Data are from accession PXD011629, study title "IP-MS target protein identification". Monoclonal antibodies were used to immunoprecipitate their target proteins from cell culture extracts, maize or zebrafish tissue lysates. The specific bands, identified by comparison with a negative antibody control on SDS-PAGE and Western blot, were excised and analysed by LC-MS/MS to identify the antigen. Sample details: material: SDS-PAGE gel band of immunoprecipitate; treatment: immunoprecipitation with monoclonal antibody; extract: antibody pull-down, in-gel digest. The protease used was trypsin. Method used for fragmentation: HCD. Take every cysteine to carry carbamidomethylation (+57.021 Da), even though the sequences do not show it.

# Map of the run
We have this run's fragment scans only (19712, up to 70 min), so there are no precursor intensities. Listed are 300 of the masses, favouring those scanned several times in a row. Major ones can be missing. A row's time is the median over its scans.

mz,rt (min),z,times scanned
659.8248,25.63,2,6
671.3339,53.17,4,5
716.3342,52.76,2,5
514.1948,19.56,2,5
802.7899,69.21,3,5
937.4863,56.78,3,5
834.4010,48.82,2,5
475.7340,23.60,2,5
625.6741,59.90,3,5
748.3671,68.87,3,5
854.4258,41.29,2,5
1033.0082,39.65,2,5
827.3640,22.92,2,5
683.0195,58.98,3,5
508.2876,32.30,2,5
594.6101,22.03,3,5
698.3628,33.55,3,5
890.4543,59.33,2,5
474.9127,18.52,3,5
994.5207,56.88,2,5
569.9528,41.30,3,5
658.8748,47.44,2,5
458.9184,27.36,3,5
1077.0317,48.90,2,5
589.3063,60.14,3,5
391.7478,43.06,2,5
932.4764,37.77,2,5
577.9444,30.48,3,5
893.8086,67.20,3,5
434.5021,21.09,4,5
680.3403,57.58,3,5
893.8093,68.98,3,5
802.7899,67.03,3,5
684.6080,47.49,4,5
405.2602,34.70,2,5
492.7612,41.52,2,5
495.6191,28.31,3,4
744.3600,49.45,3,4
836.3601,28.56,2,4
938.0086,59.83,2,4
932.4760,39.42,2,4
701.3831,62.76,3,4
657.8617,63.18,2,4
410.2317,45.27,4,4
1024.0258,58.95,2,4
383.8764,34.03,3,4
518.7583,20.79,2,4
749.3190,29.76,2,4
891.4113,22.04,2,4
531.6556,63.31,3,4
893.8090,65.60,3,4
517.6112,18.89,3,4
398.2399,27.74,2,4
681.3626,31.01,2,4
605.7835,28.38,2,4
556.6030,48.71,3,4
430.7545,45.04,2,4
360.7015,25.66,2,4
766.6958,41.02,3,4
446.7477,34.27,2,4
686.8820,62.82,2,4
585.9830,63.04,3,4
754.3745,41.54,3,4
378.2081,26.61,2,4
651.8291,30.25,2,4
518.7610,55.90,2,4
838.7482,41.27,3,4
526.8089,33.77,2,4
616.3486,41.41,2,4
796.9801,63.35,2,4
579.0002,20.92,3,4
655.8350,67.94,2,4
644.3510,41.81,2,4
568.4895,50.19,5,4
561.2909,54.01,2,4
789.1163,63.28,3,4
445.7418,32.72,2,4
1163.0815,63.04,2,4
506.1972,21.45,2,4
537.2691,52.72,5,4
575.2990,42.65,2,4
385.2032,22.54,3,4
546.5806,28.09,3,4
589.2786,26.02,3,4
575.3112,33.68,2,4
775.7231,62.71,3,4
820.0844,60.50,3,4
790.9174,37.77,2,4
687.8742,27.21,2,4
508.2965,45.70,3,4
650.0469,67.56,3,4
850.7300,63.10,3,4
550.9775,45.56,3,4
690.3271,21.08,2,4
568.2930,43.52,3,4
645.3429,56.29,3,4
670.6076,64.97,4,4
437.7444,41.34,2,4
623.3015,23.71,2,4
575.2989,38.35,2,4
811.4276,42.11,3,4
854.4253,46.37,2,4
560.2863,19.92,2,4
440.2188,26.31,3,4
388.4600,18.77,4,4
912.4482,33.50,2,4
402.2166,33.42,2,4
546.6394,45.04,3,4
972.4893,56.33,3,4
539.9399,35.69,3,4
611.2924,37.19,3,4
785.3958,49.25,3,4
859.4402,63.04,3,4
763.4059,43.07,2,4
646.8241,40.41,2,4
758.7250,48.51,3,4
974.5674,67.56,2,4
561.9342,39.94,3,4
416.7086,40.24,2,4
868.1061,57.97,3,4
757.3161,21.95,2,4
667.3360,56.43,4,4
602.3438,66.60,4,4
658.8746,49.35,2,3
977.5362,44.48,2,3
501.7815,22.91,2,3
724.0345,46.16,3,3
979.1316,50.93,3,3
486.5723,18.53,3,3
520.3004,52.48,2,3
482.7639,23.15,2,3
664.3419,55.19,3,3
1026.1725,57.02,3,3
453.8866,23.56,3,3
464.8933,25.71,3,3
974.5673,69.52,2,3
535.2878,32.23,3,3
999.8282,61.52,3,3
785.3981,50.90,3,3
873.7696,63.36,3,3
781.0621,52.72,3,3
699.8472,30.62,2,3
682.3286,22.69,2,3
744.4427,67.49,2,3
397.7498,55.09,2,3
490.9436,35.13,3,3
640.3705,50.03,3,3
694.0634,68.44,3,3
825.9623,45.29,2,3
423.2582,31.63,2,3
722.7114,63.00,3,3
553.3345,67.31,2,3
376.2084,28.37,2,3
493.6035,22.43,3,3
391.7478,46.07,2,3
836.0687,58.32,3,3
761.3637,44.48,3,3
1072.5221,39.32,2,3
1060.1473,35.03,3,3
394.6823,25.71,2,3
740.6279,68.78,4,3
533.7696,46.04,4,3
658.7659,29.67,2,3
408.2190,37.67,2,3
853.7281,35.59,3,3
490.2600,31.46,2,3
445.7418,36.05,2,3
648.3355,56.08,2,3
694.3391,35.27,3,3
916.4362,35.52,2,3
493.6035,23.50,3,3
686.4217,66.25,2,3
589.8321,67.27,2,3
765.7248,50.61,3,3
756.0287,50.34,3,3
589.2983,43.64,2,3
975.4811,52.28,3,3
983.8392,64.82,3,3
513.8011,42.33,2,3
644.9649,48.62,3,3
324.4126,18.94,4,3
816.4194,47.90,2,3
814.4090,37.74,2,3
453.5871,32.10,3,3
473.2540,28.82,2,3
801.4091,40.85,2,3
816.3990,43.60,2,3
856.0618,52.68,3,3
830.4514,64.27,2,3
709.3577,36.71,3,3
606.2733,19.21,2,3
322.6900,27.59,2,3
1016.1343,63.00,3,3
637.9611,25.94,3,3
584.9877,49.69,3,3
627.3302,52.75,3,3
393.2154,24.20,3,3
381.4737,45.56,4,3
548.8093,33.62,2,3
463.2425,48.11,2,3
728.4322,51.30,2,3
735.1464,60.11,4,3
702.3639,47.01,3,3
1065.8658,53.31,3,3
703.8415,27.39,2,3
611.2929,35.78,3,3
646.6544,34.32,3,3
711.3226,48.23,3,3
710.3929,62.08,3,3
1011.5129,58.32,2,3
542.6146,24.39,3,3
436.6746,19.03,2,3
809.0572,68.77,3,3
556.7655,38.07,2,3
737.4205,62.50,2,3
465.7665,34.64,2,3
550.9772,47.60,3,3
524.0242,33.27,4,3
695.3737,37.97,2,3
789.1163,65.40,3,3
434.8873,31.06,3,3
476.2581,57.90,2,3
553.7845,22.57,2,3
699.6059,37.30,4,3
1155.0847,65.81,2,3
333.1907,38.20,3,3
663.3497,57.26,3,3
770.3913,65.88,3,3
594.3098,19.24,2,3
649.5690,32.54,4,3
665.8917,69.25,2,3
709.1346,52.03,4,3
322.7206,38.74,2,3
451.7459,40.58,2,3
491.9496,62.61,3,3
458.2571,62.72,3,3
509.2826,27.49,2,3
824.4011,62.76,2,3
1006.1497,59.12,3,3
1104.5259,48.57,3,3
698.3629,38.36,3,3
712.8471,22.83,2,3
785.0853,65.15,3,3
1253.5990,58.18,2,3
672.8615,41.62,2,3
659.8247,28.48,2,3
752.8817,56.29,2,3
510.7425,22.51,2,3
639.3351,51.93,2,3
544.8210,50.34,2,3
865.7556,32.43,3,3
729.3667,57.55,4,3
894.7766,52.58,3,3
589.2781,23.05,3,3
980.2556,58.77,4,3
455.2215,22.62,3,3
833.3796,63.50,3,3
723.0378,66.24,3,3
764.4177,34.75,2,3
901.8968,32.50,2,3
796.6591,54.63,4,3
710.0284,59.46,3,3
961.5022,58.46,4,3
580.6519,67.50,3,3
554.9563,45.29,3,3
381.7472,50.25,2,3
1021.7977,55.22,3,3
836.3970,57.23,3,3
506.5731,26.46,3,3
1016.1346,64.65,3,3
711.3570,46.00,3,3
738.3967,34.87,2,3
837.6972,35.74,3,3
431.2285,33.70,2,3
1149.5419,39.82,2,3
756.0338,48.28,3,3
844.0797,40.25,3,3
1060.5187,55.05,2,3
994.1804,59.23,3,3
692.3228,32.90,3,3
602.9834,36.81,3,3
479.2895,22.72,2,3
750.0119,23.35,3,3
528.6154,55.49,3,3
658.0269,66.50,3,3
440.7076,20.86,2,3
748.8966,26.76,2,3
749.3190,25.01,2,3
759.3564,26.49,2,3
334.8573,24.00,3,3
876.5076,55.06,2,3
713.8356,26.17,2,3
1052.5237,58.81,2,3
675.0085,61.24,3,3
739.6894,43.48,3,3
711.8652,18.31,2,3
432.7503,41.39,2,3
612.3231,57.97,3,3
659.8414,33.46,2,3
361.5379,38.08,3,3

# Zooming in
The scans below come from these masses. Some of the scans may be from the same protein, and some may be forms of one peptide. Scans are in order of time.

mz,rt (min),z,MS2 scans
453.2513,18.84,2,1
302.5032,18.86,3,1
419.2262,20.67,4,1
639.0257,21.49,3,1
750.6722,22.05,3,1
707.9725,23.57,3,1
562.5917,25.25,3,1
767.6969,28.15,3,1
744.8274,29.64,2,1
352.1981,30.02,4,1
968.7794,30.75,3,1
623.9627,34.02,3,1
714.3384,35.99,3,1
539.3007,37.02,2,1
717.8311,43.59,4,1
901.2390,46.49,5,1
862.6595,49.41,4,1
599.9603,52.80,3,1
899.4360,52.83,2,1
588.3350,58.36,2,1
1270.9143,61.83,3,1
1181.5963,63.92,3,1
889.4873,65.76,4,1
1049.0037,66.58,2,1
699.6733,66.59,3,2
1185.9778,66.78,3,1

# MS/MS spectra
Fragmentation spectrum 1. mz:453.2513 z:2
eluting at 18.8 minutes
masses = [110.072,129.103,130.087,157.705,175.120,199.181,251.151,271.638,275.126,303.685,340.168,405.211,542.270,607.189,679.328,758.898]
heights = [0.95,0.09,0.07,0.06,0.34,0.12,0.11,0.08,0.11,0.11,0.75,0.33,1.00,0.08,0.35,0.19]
Candidate: LLHHTER - firm, 98%
Protein: Angiogenic factor with G patch and FHA domains 1 (AGGF1, Q8N302, Homo sapiens)
Assignments:
m/z 542.270: y4
m/z 110.072: imm H
m/z 340.168: y5²⁺
m/z 679.328: y5
m/z 175.120: y1
m/z 405.211: y3
m/z 199.181: a2
m/z 251.151: b4²⁺
m/z 275.126: int HH
m/z 271.638: y4²⁺

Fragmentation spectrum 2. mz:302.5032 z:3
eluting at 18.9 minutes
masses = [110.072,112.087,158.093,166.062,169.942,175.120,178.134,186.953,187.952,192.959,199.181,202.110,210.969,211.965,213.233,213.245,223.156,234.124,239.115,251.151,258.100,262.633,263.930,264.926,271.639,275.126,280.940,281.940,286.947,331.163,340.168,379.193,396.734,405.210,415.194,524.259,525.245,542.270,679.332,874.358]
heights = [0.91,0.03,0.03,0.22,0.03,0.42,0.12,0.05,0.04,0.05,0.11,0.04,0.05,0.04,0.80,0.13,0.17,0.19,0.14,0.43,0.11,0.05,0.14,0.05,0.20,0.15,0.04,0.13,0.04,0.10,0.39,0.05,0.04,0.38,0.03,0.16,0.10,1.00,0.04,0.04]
Same neutral mass as scan 1, in a different charge state and at about the same time. Recurring here: scan 1's b4²⁺, y1, y3, y4, y4²⁺, y5 and y5²⁺.
Candidate: LLHHTER - firm, 99%
Protein: Angiogenic factor with G patch and FHA domains 1 (AGGF1, Q8N302, Homo sapiens)
Assignments:
m/z 542.270: y4
m/z 110.072: imm H
m/z 251.151: b4²⁺
m/z 175.120: y1
m/z 340.168: y5²⁺
m/z 405.210: y3
m/z 271.639: y4²⁺
m/z 524.259: y4-H2O
m/z 275.126: int HH
m/z 239.115: int HT
m/z 199.181: a2
m/z 525.245: y4-NH3
m/z 331.163: y5-H2O²⁺
m/z 262.633: y4-H2O²⁺
m/z 679.332: y5
m/z 112.087: imm R-NH3
m/z 158.093: y1-NH3

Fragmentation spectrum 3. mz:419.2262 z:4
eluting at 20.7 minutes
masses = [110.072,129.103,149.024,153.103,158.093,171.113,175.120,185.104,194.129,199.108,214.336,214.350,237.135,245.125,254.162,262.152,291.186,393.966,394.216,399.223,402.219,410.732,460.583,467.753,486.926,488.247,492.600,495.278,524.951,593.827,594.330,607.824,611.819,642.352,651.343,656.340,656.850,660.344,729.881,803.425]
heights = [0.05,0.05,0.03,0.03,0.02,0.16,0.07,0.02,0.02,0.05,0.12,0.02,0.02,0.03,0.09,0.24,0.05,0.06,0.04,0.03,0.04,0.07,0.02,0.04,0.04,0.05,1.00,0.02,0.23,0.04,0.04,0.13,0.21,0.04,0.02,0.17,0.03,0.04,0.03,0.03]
Candidate: TPPRPQGQRPAPESR - firm, 99%
Protein: E3 ubiquitin-protein ligase RNF5 (RNF5, Q99942, Homo sapiens)
Assignments:
m/z 492.600: y13³⁺
m/z 262.152: y2
m/z 524.951: y14³⁺
m/z 611.819: y11²⁺
m/z 656.340: y6
m/z 171.113: a2
m/z 254.162: int PR
m/z 175.120: y1
m/z 393.966: y14⁴⁺
m/z 488.247: y4
m/z 199.108: b2
m/z 594.330: b11²⁺ M+1
m/z 593.827: b11²⁺
m/z 642.352: b12²⁺
m/z 660.344: b6-NH3
m/z 394.216: y14⁴⁺ M+1
m/z 729.881: y13-NH3²⁺
m/z 245.125: y2-NH3
m/z 158.093: y1-NH3

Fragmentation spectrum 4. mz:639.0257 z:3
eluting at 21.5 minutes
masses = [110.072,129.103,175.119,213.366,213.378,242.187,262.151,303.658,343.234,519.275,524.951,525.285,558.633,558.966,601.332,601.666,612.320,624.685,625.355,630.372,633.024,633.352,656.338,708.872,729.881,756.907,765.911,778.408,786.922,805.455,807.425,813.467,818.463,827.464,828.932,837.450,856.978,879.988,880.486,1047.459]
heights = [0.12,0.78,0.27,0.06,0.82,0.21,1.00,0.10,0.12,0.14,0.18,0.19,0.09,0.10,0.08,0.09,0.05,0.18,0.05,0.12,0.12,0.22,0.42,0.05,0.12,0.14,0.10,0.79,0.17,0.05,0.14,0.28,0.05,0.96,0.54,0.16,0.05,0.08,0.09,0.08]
Against scan 3, the neutral mass is about 241.18 Da heavier. The peaks in common include that scan's y1, y2, y6 and y14³⁺.
Candidate: LKTPPRPQGQRPAPESR - good, 90%
Protein: E3 ubiquitin-protein ligase RNF5 (RNF5, Q99942, Homo sapiens)
Assignments:
m/z 262.151: y2
m/z 827.464: b15²⁺
m/z 778.408: y14-NH3²⁺
m/z 828.932: y15-NH3²⁺
m/z 656.338: y6
m/z 175.119: y1
m/z 633.352: prec-NH3³⁺
m/z 242.187: b2
m/z 525.285: y14³⁺ M+1
m/z 524.951: y14³⁺
m/z 786.922: y14²⁺
m/z 837.450: y15²⁺
m/z 343.234: b3
m/z 630.372: b11²⁺
m/z 729.881: y13-NH3²⁺
m/z 633.024: prec-H2O³⁺
m/z 558.966: y15³⁺ M+1
m/z 601.666: y16³⁺ M+1
m/z 558.633: y15³⁺
m/z 601.332: y16³⁺
m/z 818.463: b15-H2O²⁺

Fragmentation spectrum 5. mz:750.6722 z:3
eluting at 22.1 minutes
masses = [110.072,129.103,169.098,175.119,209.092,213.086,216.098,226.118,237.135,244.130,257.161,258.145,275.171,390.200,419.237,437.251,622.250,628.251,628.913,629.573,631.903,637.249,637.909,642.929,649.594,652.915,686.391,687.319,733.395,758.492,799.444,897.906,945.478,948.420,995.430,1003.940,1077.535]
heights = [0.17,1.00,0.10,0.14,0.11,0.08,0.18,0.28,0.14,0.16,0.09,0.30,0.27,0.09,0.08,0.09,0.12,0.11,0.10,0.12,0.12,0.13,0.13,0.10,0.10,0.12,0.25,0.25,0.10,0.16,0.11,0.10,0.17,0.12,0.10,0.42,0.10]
Candidate: KDPDSSATNEEKDLNSEDQK - good, 90%
Protein: Angiogenic factor with G patch and FHA domains 1 (AGGF1, Q8N302, Homo sapiens)
Assignments:
m/z 129.103: y1-H2O
m/z 1003.940: y18²⁺
m/z 258.145: y2-NH3
m/z 226.118: b2-H2O
m/z 275.171: y2
m/z 244.130: b2
m/z 948.420: y8
m/z 897.906: y16²⁺
m/z 995.430: y18-NH3²⁺
m/z 257.161: y2-H2O
m/z 390.200: y3

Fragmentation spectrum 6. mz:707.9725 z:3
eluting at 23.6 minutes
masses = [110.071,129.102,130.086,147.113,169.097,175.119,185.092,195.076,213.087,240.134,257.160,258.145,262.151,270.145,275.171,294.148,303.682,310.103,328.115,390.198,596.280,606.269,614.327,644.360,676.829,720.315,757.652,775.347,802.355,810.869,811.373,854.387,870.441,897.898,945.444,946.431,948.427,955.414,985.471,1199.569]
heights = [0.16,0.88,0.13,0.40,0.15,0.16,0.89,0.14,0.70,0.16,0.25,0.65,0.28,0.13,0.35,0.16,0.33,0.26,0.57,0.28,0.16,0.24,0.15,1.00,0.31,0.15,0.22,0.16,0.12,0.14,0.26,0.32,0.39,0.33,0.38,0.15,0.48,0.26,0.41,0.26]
Against scan 5, the neutral mass is about 128.10 Da lighter. Recurring here: that scan's y2, y3, y8 and y16²⁺.
Candidate: DPDSSATNEEKDLNSEDQK - firm, 99%
Protein: Angiogenic factor with G patch and FHA domains 1 (AGGF1, Q8N302, Homo sapiens)
Assignments:
m/z 185.092: a2
m/z 129.102: y1-H2O
m/z 213.087: b2
m/z 258.145: y2-NH3
m/z 328.115: b3
m/z 948.427: y8
m/z 147.113: y1
m/z 275.171: y2
m/z 897.898: y16²⁺
m/z 854.387: y15²⁺
m/z 390.198: y3
m/z 811.373: y14²⁺ M+1
m/z 310.103: b3-H2O
m/z 955.414: y17²⁺
m/z 257.160: y2-H2O
m/z 606.269: y5
m/z 775.347: y13²⁺
m/z 720.315: y6
m/z 810.869: y14²⁺
m/z 195.076: b2-H2O
m/z 130.086: y1-NH3

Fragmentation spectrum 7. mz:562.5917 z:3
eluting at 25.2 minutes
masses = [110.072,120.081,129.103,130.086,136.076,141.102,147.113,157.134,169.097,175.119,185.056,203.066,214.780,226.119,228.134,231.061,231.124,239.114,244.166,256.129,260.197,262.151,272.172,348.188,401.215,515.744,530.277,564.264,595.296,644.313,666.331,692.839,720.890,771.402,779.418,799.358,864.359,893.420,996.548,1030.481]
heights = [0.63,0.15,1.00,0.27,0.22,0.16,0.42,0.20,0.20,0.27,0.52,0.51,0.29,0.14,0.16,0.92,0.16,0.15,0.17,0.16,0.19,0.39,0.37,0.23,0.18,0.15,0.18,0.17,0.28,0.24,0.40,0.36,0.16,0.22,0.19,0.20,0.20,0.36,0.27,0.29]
Candidate: DDAPASVHSEITDSNK - firm, 99%
Protein: Angiogenic factor with G patch and FHA domains 1 (AGGF1, Q8N302, Homo sapiens)
Assignments:
m/z 129.103: y1-H2O
m/z 231.061: b2
m/z 110.072: imm H
m/z 203.066: a2
m/z 147.113: y1
m/z 692.839: y13²⁺
m/z 893.420: y8
m/z 1030.481: y9
m/z 130.086: y1-NH3
m/z 644.313: y12²⁺
m/z 348.188: y3
m/z 564.264: y5
m/z 256.129: int PAS
m/z 515.744: y9²⁺
Further peaks fit a co-eluting peptide: KHQALQAEIAGHEPR/3 at m/z 562.30, with y1 175.119, y2 272.172, y3 401.215, y5 595.296, y6 666.331, y7 779.418

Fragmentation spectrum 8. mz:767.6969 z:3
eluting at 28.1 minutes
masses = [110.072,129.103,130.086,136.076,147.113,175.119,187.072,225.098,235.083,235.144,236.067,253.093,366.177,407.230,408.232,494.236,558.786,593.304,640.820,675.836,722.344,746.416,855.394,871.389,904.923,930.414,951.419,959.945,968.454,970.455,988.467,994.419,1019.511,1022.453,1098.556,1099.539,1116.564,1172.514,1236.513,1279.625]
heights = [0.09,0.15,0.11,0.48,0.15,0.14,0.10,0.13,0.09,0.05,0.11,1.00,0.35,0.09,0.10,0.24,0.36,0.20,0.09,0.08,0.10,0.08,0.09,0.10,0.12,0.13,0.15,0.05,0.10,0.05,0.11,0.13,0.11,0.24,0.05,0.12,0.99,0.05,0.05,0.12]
Candidate: DHLQVENDAYPGTDRTENVK - firm, 99%
Protein: Angiogenic factor with G patch and FHA domains 1 (AGGF1, Q8N302, Homo sapiens)
Assignments:
m/z 253.093: b2
m/z 1116.564: y10
m/z 136.076: imm Y
m/z 558.786: y10²⁺
m/z 366.177: b3
m/z 494.236: b4
m/z 1022.453: b9
m/z 593.304: b5
m/z 129.103: y1-H2O
m/z 951.419: b8
m/z 147.113: y1
m/z 225.098: a2
m/z 1279.625: y11
m/z 1099.539: y10-NH3
m/z 1019.511: y9
m/z 130.086: y1-NH3
m/z 187.072: int DA
m/z 722.344: b6
m/z 968.454: y17²⁺
m/z 235.083: b2-H2O
m/z 110.072: imm H
m/z 746.416: y6
m/z 675.836: y12²⁺
m/z 959.945: y17-NH3²⁺
m/z 1098.556: y10-H2O

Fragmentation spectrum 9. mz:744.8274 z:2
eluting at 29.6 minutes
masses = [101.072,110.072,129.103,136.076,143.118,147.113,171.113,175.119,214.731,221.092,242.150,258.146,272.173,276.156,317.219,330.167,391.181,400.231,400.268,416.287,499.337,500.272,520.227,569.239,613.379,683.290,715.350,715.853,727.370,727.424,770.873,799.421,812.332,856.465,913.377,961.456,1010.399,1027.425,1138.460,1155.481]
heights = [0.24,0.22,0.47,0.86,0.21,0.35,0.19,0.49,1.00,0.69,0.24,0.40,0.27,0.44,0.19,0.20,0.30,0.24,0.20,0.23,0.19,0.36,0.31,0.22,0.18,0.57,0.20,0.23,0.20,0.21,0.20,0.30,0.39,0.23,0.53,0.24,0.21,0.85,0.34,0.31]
Candidate: YGLQNTEYEDEK - firm, 99%
Protein: Angiogenic factor with G patch and FHA domains 1 (AGGF1, Q8N302, Homo sapiens)
Assignments:
m/z 136.076: imm Y
m/z 1027.425: y8
m/z 221.092: b2
m/z 683.290: y5
m/z 913.377: y7
m/z 129.103: y1-H2O
m/z 276.156: y2
m/z 258.146: y2-H2O
m/z 812.332: y6
m/z 147.113: y1
m/z 1138.460: y9-NH3
m/z 520.227: y4
m/z 1155.481: y9
m/z 391.181: y3
m/z 101.072: imm Q
m/z 242.150: int LQ
m/z 569.239: y9-H2O²⁺
m/z 1010.399: y8-NH3
m/z 143.118: int GL-CO
m/z 171.113: int GL

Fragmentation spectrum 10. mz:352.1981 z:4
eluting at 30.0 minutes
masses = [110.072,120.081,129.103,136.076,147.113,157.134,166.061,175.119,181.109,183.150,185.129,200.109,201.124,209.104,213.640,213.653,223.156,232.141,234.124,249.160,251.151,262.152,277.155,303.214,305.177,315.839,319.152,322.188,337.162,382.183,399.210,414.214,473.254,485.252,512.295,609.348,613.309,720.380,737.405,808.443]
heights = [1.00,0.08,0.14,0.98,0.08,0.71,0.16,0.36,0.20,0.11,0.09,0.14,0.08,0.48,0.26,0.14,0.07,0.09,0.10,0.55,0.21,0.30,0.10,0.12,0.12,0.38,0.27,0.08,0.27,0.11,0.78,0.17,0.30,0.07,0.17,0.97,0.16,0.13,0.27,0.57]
Candidate: ALYIHAQPLHSR - firm, 99%
Protein: Caspase recruitment domain-containing protein 19 (CARD19, Q96LW7, Homo sapiens)
Assignments:
m/z 110.072: imm H
m/z 136.076: imm Y
m/z 609.348: y5
m/z 399.210: y3
m/z 157.134: a2
m/z 808.443: y7
m/z 249.160: int LY-CO
m/z 209.104: int HA
m/z 315.839: y8³⁺
m/z 175.119: y1
m/z 262.152: y2
m/z 473.254: y8²⁺
m/z 337.162: int HAQ
m/z 737.405: y6
m/z 251.151: int IH
m/z 181.109: int HA-CO
m/z 414.214: int YIH
m/z 512.295: y4
m/z 200.109: y3²⁺
m/z 720.380: y6-NH3
m/z 305.177: y5²⁺
m/z 382.183: y3-NH3
m/z 277.155: int LY
m/z 185.129: b2
m/z 322.188: int IHA
m/z 223.156: int IH-CO
m/z 485.252: int YIHA

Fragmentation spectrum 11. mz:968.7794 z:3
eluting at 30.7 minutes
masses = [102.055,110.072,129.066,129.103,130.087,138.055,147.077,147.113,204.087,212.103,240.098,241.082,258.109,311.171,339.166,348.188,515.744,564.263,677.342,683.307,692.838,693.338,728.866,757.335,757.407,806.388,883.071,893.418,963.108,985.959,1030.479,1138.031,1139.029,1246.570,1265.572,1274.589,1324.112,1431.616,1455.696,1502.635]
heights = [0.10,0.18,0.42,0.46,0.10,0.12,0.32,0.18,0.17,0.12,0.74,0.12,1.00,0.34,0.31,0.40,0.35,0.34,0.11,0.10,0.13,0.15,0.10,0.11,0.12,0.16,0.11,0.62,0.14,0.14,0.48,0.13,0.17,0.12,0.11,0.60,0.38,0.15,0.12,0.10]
Compared with scan 7, this peptide measures about 1218.56 Da heavier. Shared peaks include that scan's y1, y3, y5, y8, y9, y9²⁺ and y13²⁺.
Candidate: EQVGSEGTFQRDDAPASVHSEITDSNK - good, 90%
Protein: Angiogenic factor with G patch and FHA domains 1 (AGGF1, Q8N302, Homo sapiens)
Assignments:
m/z 258.109: b2
m/z 240.098: b2-H2O
m/z 893.418: y8
m/z 1274.589: y24²⁺
m/z 1030.479: y9
m/z 129.103: y1-H2O
m/z 348.188: y3
m/z 1324.112: y25²⁺
m/z 515.744: y9²⁺
m/z 564.263: y5
m/z 339.166: b3-H2O
m/z 147.113: y1
m/z 110.072: imm H
m/z 806.388: y7
m/z 693.338: y13²⁺ M+1
m/z 1431.616: b13-H2O
m/z 963.108: prec-NH3³⁺
m/z 692.838: y13²⁺
m/z 1138.031: y21²⁺
m/z 241.082: b2-NH3
m/z 1455.696: y14
m/z 1265.572: y24-H2O²⁺
m/z 677.342: y6
m/z 1502.635: b14-H2O
m/z 130.087: y1-NH3
m/z 102.055: a1

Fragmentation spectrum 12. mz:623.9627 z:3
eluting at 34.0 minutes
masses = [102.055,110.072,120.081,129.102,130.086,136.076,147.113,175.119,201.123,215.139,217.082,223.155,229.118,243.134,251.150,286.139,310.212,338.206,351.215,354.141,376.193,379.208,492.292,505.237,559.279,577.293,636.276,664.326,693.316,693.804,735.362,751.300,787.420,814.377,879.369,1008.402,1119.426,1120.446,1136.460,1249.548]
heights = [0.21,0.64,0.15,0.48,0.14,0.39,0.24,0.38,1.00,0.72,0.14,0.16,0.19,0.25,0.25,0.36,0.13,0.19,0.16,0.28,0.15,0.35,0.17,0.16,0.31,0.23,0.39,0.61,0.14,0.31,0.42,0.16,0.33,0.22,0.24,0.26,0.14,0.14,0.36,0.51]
Candidate: LEGAIHLQEQDMENSR - firm, 99%
Protein: HAUS augmin-like complex subunit 4 (HAUS4, Q9H6D7, Homo sapiens)
Assignments:
m/z 215.139: a2
m/z 110.072: imm H
m/z 1249.548: y10
m/z 636.276: y5
m/z 175.119: y1
m/z 1136.460: y9
m/z 379.208: int HLQ
m/z 693.804: y11²⁺
m/z 1008.402: y8
m/z 243.134: b2
m/z 251.150: int IH
m/z 879.369: y7
m/z 814.377: y14²⁺
m/z 102.055: imm E
m/z 492.292: int IHLQ
m/z 751.300: y6
m/z 223.155: int IH-CO
m/z 505.237: y4
m/z 376.193: y3
m/z 1119.426: y9-NH3

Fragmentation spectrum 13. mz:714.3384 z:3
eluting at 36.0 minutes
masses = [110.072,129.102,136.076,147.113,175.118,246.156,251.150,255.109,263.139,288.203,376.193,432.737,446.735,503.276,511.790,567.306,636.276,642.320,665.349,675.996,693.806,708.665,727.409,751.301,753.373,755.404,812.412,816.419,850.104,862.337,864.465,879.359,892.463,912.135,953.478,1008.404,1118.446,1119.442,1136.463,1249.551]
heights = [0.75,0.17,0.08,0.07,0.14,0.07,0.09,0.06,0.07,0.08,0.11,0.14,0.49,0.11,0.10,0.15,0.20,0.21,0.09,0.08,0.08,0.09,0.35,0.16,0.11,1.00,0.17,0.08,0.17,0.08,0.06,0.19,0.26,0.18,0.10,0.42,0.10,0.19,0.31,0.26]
Against scan 12, this peptide measures about 271.13 Da heavier. The peaks in common include that scan's y3, y5, y6, y7, y8, y9, y10 and y11²⁺.
Candidate: DRLEGAIHLQEQDMENSR - firm, 99%
Protein: HAUS augmin-like complex subunit 4 (HAUS4, Q9H6D7, Homo sapiens)
Assignments:
m/z 755.404: b7
m/z 110.072: imm H
m/z 446.735: b8²⁺
m/z 1008.404: y8
m/z 727.409: a7
m/z 1136.463: y9
m/z 1249.551: y10
m/z 892.463: b8
m/z 642.320: b6
m/z 636.276: y5
m/z 1119.442: y9-NH3
m/z 879.359: y7
m/z 751.301: y6
m/z 567.306: b10²⁺
m/z 175.118: y1
m/z 753.373: b13²⁺
m/z 503.276: b9²⁺
m/z 376.193: y3
m/z 1118.446: y9-H2O
m/z 251.150: int IH
m/z 708.665: prec-NH3³⁺
m/z 675.996: y17³⁺
m/z 693.806: y11²⁺
m/z 862.337: y7-NH3
m/z 255.109: b2-NH3
m/z 864.465: a8

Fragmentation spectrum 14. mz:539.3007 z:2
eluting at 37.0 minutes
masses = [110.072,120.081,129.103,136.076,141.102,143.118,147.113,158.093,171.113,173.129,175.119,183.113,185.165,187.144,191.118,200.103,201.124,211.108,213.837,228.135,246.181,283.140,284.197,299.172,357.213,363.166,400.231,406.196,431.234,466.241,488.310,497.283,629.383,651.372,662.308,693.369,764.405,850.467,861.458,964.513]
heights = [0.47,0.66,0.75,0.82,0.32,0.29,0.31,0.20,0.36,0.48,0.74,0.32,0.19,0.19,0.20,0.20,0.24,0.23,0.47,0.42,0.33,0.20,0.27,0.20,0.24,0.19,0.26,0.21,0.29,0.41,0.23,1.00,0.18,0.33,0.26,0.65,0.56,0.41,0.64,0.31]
Candidate: INAQYLEVK - firm, 99%
Protein: HAUS augmin-like complex subunit 4 (HAUS4, Q9H6D7, Homo sapiens)
Assignments:
m/z 136.076: imm Y
m/z 129.103: y1-H2O
m/z 228.135: b2
m/z 850.467: y7
m/z 246.181: y2
m/z 651.372: y5
m/z 964.513: y8
m/z 147.113: y1
m/z 357.213: y3-H2O
m/z 211.108: b2-NH3
m/z 488.310: y4
m/z 406.196: int YLE
m/z 299.172: b3
m/z 363.166: int AQY

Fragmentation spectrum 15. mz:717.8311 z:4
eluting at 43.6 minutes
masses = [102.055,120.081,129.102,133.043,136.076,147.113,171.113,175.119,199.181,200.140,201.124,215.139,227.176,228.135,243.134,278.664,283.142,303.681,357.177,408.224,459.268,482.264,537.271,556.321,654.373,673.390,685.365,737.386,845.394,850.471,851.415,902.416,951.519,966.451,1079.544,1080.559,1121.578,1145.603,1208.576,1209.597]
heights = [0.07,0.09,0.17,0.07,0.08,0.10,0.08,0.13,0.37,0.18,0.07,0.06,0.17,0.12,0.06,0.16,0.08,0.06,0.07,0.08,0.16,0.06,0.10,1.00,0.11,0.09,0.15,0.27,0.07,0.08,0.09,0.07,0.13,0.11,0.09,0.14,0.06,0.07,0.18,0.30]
Candidate: IGETVLSFHIHPGSDTCDGCEPGQVR - good, 90%
Protein: Angiogenic factor with G patch and FHA domains 1 (AGGF1, Q8N302, Homo sapiens)
Assignments:
m/z 556.321: y5
m/z 278.664: y5²⁺
m/z 459.268: y4
m/z 685.365: y6
m/z 175.119: y1
m/z 120.081: imm F
m/z 171.113: b2
m/z 283.142: int PGQ
m/z 845.394: y7
m/z 902.416: y8
m/z 102.055: imm E
m/z 133.043: imm C(cam)
m/z 482.264: b5-H2O
Further peaks fit a co-eluting peptide: NIEIDSPYEISR/2 at m/z 718.36, with b2 228.135, b3 357.177, y8 966.451, y9 1079.544, y10 1208.576

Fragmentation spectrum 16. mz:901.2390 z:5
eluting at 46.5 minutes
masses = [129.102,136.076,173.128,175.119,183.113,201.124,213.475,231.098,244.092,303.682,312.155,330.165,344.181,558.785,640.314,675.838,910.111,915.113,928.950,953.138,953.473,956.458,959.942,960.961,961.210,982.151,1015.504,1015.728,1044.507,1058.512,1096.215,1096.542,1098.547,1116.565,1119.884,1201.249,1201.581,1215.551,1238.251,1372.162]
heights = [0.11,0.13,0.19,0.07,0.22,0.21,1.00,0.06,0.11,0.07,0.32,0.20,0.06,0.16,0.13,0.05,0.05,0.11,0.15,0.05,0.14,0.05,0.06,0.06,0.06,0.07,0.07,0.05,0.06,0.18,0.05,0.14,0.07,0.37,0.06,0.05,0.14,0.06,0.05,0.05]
Candidate: VTELSDQQDQAIETSILNSKDHLQVENDAYPGTDRTENVK as its M+1 isotope - good, 90%
Protein: Angiogenic factor with G patch and FHA domains 1 (AGGF1, Q8N302, Homo sapiens)
Assignments:
m/z 1116.565: y10
m/z 312.155: b3-H2O
m/z 183.113: b2-H2O
m/z 201.124: b2
m/z 330.165: b3
m/z 173.128: a2
m/z 1058.512: y28³⁺
m/z 558.785: y10²⁺
m/z 1096.542: y29³⁺ M+1
m/z 640.314: y11²⁺
m/z 136.076: imm Y
m/z 244.092: int DQ
m/z 915.113: y24³⁺
m/z 129.102: y1-H2O
m/z 1015.504: y27³⁺
m/z 1098.547: y10-H2O
m/z 1119.884: y30³⁺
m/z 344.181: int TEL
m/z 231.098: int TE
m/z 959.942: y17-NH3²⁺
m/z 1215.551: b11
m/z 675.838: y12²⁺
m/z 1096.215: y29³⁺
m/z 1372.162: y24²⁺

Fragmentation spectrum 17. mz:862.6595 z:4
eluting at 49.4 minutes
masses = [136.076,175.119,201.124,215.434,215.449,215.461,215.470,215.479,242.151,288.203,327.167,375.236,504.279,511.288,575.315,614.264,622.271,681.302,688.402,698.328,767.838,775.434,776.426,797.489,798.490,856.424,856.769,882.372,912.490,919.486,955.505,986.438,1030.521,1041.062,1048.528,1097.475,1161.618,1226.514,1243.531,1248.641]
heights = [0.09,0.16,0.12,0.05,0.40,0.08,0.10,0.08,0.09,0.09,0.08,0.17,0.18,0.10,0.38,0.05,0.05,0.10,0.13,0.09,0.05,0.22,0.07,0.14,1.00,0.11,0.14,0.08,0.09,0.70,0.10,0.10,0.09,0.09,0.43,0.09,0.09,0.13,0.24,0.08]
Candidate: QVDHFASNSQEPASALATEDTSLEGSSLAESLR - good, 90%
Protein: Angiogenic factor with G patch and FHA domains 1 (AGGF1, Q8N302, Homo sapiens)
Assignments:
m/z 919.486: y9
m/z 1048.528: y10
m/z 575.315: y5
m/z 1243.531: b11
m/z 775.434: y7
m/z 504.279: y4
m/z 375.236: y3
m/z 175.119: y1
m/z 1226.514: b11-NH3
m/z 688.402: y6
m/z 201.124: int SL
m/z 511.288: int PASALA
m/z 681.302: b6-NH3
m/z 986.438: b9
m/z 1161.618: y11
m/z 1097.475: b10-NH3
m/z 288.203: y2
m/z 1030.521: y10-H2O
m/z 698.328: b6
m/z 1248.641: y12
m/z 327.167: int PASA
m/z 882.372: b8-NH3
m/z 622.271: b11²⁺

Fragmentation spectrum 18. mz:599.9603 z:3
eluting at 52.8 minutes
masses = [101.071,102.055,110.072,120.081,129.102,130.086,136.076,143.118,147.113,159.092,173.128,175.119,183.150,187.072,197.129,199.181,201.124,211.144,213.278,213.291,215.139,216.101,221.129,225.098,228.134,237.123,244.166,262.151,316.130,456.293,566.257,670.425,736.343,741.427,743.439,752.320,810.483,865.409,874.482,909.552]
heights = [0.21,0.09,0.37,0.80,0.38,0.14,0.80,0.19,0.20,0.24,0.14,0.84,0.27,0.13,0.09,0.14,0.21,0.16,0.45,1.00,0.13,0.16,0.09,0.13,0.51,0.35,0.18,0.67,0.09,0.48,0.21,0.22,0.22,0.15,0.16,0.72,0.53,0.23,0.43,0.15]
Candidate: QVLNSYEVLGEEFDR - good, 90%
Protein: HAUS augmin-like complex subunit 4 (HAUS4, Q9H6D7, Homo sapiens)
Assignments:
m/z 175.119: y1
m/z 136.076: imm Y
m/z 120.081: imm F
m/z 752.320: y6
m/z 228.134: b2
m/z 865.409: y7
m/z 101.071: a1
m/z 566.257: y4
m/z 102.055: imm E

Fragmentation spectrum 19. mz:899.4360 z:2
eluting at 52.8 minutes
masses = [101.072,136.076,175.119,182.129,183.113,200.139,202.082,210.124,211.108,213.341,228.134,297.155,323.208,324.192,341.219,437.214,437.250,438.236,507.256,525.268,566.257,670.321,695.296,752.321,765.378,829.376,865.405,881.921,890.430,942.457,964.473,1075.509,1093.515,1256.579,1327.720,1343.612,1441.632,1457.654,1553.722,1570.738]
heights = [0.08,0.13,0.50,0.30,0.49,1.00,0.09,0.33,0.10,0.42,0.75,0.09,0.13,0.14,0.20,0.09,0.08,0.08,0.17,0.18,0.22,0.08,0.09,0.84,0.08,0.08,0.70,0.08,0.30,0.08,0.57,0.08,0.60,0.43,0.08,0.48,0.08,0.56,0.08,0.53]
Same neutral mass as scan 18, in a different charge state and at about the same time. Recurring here: scan 18's b2, y1, y4, y6 and y7.
Candidate: QVLNSYEVLGEEFDR - firm, 99%
Protein: HAUS augmin-like complex subunit 4 (HAUS4, Q9H6D7, Homo sapiens)
Assignments:
m/z 200.139: a2
m/z 752.321: y6
m/z 228.134: b2
m/z 865.405: y7
m/z 1093.515: y9
m/z 964.473: y8
m/z 1457.654: y12
m/z 1570.738: y13
m/z 175.119: y1
m/z 1343.612: y11
m/z 1256.579: y10
m/z 210.124: b2-H2O
m/z 890.430: prec-H2O²⁺
m/z 566.257: y4
m/z 341.219: b3
m/z 525.268: b5-NH3
m/z 324.192: b3-NH3
m/z 323.208: b3-H2O
m/z 136.076: imm Y
m/z 211.108: b2-NH3
m/z 202.082: int NS
m/z 437.214: y3
m/z 695.296: y5
m/z 101.072: a1
m/z 1075.509: y9-H2O
m/z 438.236: b4-NH3
m/z 437.250: b4-H2O
m/z 1553.722: y13-NH3

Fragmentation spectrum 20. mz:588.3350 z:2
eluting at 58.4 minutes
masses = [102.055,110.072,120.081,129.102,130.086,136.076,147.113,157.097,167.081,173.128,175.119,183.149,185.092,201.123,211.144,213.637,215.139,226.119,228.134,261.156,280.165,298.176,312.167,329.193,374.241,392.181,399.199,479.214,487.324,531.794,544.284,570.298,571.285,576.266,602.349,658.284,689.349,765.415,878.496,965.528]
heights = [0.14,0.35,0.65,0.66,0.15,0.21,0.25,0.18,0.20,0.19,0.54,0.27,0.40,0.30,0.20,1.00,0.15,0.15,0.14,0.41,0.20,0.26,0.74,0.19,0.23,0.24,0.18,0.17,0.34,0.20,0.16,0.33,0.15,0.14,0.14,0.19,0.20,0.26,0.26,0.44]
Candidate: LPSLYDLINK - firm, 99%
Protein: Adenosine 3'-phospho 5'-phosphosulfate transporter 2 (SLC35B3, Q9H1N7, Homo sapiens)
Assignments:
m/z 129.102: y1-H2O
m/z 965.528: y8
m/z 261.156: y2
m/z 487.324: y4
m/z 183.149: a2
m/z 298.176: b3
m/z 765.415: y6
m/z 878.496: y7
m/z 147.113: y1
m/z 392.181: int LYD
m/z 374.241: y3
m/z 136.076: imm Y
m/z 280.165: b3-H2O
m/z 689.349: b6
m/z 531.794: y9²⁺
m/z 211.144: b2
m/z 479.214: int SLYD
m/z 130.086: y1-NH3
m/z 576.266: int PSLYD
m/z 602.349: y5

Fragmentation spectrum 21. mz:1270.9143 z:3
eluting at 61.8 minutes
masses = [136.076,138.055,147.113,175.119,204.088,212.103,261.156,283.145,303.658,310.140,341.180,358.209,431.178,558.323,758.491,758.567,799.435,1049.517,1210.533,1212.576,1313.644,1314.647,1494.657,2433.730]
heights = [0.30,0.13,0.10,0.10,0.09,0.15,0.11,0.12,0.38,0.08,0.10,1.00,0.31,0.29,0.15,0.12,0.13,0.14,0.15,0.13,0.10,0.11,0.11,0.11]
Candidate: SDVEVQTENHAPWSISDYFYQTYYNDVSLPNK as its M+1 isotope - good, 90%
Protein: Angiogenic factor with G patch and FHA domains 1 (AGGF1, Q8N302, Homo sapiens)
Assignments:
m/z 358.209: y3
m/z 431.178: b4
m/z 136.076: imm Y
m/z 558.323: y5
m/z 1210.533: b11
m/z 212.103: int PN
m/z 1049.517: y9
m/z 1212.576: y10
m/z 261.156: y2
m/z 1314.647: y11 M+1
m/z 147.113: y1
m/z 1313.644: y11
m/z 341.180: y3-NH3

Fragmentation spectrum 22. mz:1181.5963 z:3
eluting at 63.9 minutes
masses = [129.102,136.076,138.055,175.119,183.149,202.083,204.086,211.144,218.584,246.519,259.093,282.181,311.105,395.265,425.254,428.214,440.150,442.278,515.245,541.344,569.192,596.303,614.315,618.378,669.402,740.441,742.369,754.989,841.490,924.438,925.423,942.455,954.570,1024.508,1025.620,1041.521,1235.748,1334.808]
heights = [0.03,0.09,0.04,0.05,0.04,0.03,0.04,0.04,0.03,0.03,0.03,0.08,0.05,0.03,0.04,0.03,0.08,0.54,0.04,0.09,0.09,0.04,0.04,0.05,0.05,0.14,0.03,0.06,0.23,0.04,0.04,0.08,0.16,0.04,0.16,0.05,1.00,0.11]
Candidate: AVENTVQEAVGQDEAVYM[+15.9949]EEVPLALTAQVPGLR - good, 90%
Protein: Alanine--tRNA ligase, mitochondrial (AARS2, Q5JTZ9, Homo sapiens)
Assignments:
m/z 1235.748: y12
m/z 442.278: y4
m/z 841.490: y8
m/z 1025.620: y10
m/z 954.570: y9
m/z 740.441: y7
m/z 1334.808: y13
m/z 569.192: int YM[+15.9949]EE
m/z 541.344: y5
m/z 136.076: imm Y
m/z 942.455: b9
m/z 440.150: int YM[+15.9949]E
m/z 282.181: int PLA
m/z 175.119: y1
m/z 669.402: y6
m/z 311.105: int YM[+15.9949]
m/z 1041.521: b10
m/z 618.378: y12²⁺
m/z 211.144: int PL
m/z 925.423: b9-NH3
m/z 183.149: int PL-CO
m/z 924.438: b9-H2O
m/z 614.315: b6
m/z 425.254: y4-NH3
m/z 596.303: b6-H2O
m/z 515.245: b5
m/z 742.369: b7
m/z 395.265: int PLAL
m/z 428.214: int VQEA
m/z 259.093: int EE

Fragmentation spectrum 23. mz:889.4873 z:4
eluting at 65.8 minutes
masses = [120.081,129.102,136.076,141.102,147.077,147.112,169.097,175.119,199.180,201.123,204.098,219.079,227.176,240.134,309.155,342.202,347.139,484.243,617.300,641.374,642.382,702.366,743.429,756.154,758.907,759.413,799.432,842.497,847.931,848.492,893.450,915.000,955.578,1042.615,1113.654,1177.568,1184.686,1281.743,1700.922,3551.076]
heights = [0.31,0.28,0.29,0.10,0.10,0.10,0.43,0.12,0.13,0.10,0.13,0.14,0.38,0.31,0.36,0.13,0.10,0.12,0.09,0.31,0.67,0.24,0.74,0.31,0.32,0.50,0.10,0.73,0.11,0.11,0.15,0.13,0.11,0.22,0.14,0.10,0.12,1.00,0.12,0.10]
Candidate: LLLADENGHVGGLNLLAAGAM[+15.9949]AGVPAASLVTPADVIK - good, 90%
Protein: Electrogenic aspartate/glutamate antiporter SLC25A12, mitochondrial (SLC25A12, O75746, Homo sapiens)
Assignments:
m/z 1281.743: y13
m/z 743.429: y7
m/z 842.497: y8
m/z 642.382: y6
m/z 759.413: b15²⁺ M+1
m/z 169.097: int PA
m/z 227.176: b2
m/z 758.907: b15²⁺
m/z 641.374: y13²⁺
m/z 240.134: int PAA
m/z 129.102: y1-H2O
m/z 702.366: b14²⁺
m/z 1042.615: y10
m/z 219.079: int AM[+15.9949]
m/z 1113.654: y11
m/z 199.180: a2
m/z 915.000: b19²⁺
m/z 1700.922: b17
m/z 1184.686: y12
m/z 955.578: y9
m/z 347.139: int AGAM[+15.9949]
m/z 147.112: y1
m/z 201.123: int SL
m/z 141.102: int PA-CO

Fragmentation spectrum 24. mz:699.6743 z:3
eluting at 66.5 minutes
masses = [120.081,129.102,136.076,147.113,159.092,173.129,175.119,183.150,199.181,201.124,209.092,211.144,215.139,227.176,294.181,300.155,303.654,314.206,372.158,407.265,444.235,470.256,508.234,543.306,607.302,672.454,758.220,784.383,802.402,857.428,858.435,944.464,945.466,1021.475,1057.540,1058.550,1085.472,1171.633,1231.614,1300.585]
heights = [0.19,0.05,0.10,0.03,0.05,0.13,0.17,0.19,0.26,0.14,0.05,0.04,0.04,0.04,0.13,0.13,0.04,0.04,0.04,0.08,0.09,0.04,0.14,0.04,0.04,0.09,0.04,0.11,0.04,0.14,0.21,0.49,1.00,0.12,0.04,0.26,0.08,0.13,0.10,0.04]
Candidate: ADLLELM[+15.9949]PLSEDFVWM[+15.9949]R - good, 90%
Protein: HAUS augmin-like complex subunit 4 (HAUS4, Q9H6D7, Homo sapiens)
Assignments:
m/z 120.081: imm F
m/z 175.119: y1
m/z 508.234: y3
m/z 300.155: b3
m/z 1021.475: y8-CH4SO
m/z 1231.614: y10-CH4SO
m/z 444.235: y3-CH4SO
m/z 1085.472: y8
m/z 159.092: imm W
m/z 802.402: b7
m/z 607.302: y4
m/z 543.306: y4-CH4SO

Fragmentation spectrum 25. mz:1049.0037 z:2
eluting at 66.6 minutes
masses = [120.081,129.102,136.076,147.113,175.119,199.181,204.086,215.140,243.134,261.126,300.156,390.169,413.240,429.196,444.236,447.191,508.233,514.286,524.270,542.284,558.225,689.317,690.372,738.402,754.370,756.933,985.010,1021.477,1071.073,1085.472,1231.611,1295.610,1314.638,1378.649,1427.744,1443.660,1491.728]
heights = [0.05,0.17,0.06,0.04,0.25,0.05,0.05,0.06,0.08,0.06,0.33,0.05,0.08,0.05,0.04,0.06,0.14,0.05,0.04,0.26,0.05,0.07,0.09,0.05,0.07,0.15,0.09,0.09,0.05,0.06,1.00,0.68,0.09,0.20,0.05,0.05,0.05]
The same neutral mass as scan 24, at another charge and at about the same time. Recurring here: that scan's b3, y1, y3 and y8.
Candidate: ADLLELM[+15.9949]PLSEDFVWM[+15.9949]R - firm, 99%
Protein: HAUS augmin-like complex subunit 4 (HAUS4, Q9H6D7, Homo sapiens)
Assignments:
m/z 1231.611: y10-CH4SO
m/z 1295.610: y10
m/z 300.156: b3
m/z 542.284: b5
m/z 175.119: y1
m/z 1378.649: y11-CH4SO
m/z 508.233: y3
m/z 690.372: y5-CH4SO
m/z 1021.477: y8-CH4SO
m/z 413.240: b4
m/z 243.134: int LE
m/z 689.317: int PLSEDF
m/z 754.370: y5
m/z 215.140: int LE-CO
m/z 261.126: int LM[+15.9949]
m/z 1085.472: y8
m/z 738.402: b7-CH4SO
m/z 1491.728: y12-CH4SO
m/z 120.081: imm F
m/z 514.286: a5
m/z 390.169: int ELM[+15.9949]
m/z 444.236: y3-CH4SO
m/z 524.270: b5-H2O

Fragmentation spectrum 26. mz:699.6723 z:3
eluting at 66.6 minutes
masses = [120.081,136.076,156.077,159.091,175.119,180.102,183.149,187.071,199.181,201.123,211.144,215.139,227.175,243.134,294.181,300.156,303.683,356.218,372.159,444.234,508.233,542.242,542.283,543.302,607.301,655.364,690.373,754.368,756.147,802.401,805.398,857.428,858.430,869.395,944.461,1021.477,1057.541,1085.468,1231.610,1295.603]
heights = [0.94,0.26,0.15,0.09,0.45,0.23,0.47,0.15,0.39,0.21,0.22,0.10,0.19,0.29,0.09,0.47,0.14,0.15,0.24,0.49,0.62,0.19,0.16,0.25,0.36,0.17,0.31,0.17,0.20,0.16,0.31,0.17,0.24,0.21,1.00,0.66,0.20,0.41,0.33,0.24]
Same neutral mass as scan 25, at another charge and at about the same time. Recurring here: that scan's b3, b5, y1, y3, y5, y8 and y10.
Candidate: ADLLELM[+15.9949]PLSEDFVWM[+15.9949]R - firm, 99%
Protein: HAUS augmin-like complex subunit 4 (HAUS4, Q9H6D7, Homo sapiens)
Assignments:
m/z 120.081: imm F
m/z 1021.477: y8-CH4SO
m/z 508.233: y3
m/z 444.234: y3-CH4SO
m/z 300.156: b3
m/z 175.119: y1
m/z 1085.468: y8
m/z 607.301: y4
m/z 1231.610: y10-CH4SO
m/z 690.373: y5-CH4SO
m/z 805.398: y6-CH4SO
m/z 543.302: y4-CH4SO
m/z 1295.603: y10
m/z 869.395: y6
m/z 542.242: int PLSED
m/z 655.364: b6
m/z 754.368: y5
m/z 802.401: b7
m/z 542.283: b5
m/z 356.218: int LLE
m/z 187.071: b2
m/z 159.091: imm W

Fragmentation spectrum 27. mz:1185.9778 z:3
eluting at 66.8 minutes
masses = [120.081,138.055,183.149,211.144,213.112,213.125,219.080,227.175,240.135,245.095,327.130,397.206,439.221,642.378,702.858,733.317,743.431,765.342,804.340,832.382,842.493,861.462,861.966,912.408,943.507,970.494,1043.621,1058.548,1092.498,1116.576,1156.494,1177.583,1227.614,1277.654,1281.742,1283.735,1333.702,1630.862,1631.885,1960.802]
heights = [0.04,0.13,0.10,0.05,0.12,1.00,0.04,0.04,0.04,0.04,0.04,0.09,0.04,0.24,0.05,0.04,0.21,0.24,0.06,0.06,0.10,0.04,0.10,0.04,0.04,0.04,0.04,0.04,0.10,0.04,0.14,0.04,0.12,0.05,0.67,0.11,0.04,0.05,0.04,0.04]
Candidate: LLLADEN[+0.9840]GHVGGLNLLAAGAM[+15.9949]AGVPAASLVTPADVIK - tentative, 50%
Protein: Electrogenic aspartate/glutamate antiporter SLC25A12, mitochondrial (SLC25A12, O75746, Homo sapiens), if the peptide is right
Assignments:
m/z 1281.742: y13
m/z 642.378: y6
m/z 743.431: y7
m/z 842.493: y8
m/z 1630.862: b16
m/z 702.858: b14²⁺
m/z 240.135: int PAA
m/z 227.175: b2
m/z 1177.583: b12

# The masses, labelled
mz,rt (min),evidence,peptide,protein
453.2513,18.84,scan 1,LLHHTER,AGGF1
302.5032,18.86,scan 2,LLHHTER,AGGF1
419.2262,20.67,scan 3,TPPRPQGQRPAPESR,RNF5
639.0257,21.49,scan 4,LKTPPRPQGQRPAPESR,RNF5
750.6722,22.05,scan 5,KDPDSSATNEEKDLNSEDQK,AGGF1
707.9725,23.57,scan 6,DPDSSATNEEKDLNSEDQK,AGGF1
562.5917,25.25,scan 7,DDAPASVHSEITDSNK,AGGF1
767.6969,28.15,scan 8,DHLQVENDAYPGTDRTENVK,AGGF1
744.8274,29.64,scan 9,YGLQNTEYEDEK,AGGF1
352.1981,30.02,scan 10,ALYIHAQPLHSR,CARD19
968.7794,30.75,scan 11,EQVGSEGTFQRDDAPASVHSEITDSNK,AGGF1
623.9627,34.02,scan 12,LEGAIHLQEQDMENSR,HAUS4
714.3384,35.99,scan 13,DRLEGAIHLQEQDMENSR,HAUS4
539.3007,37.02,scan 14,INAQYLEVK,HAUS4
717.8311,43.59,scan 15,IGETVLSFHIHPGSDTCDGCEPGQVR,AGGF1
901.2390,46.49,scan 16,VTELSDQQDQAIETSILNSKDHLQVENDAYPGTDRTENVK as its M+1 isotope,AGGF1
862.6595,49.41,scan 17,QVDHFASNSQEPASALATEDTSLEGSSLAESLR,AGGF1
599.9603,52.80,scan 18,QVLNSYEVLGEEFDR,HAUS4
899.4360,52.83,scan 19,QVLNSYEVLGEEFDR,HAUS4
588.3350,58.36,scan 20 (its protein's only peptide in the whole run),LPSLYDLINK,SLC35B3 (rests on one peptide)
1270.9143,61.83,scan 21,SDVEVQTENHAPWSISDYFYQTYYNDVSLPNK as its M+1 isotope,AGGF1
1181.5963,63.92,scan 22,AVENTVQEAVGQDEAVYM[+15.9949]EEVPLALTAQVPGLR,AARS2
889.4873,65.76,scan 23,LLLADENGHVGGLNLLAAGAM[+15.9949]AGVPAASLVTPADVIK,SLC25A12
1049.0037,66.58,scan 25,ADLLELM[+15.9949]PLSEDFVWM[+15.9949]R,HAUS4
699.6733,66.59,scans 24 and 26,ADLLELM[+15.9949]PLSEDFVWM[+15.9949]R,HAUS4
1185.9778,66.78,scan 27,LLLADEN[+0.9840]GHVGGLNLLAAGAM[+15.9949]AGVPAASLVTPADVIK (only a guess),"SLC25A12, if the peptide is right"

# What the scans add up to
- Scans 1, 2, 5, 6, 7, 8, 9, 11, 15, 16, 17 and 21: 11 peptides of Angiogenic factor with G patch and FHA domains 1 (AGGF1, Q8N302, Homo sapiens). These scans cover residues 49-55, 89-160, 163-195, 279-298, 507-532, 569-580 and 596-622 of its 714 residues.
- Scans 3 and 4: 2 peptides of E3 ubiquitin-protein ligase RNF5 (RNF5, Q99942, Homo sapiens). These scans cover residues 92-108 of its 180 residues.
- Scans 12, 13, 14, 18, 19, 24, 25 and 26: 5 peptides of HAUS augmin-like complex subunit 4 (HAUS4, Q9H6D7, Homo sapiens). These scans cover residues 145-161, 263-271 and 304-336 of its 363 residues.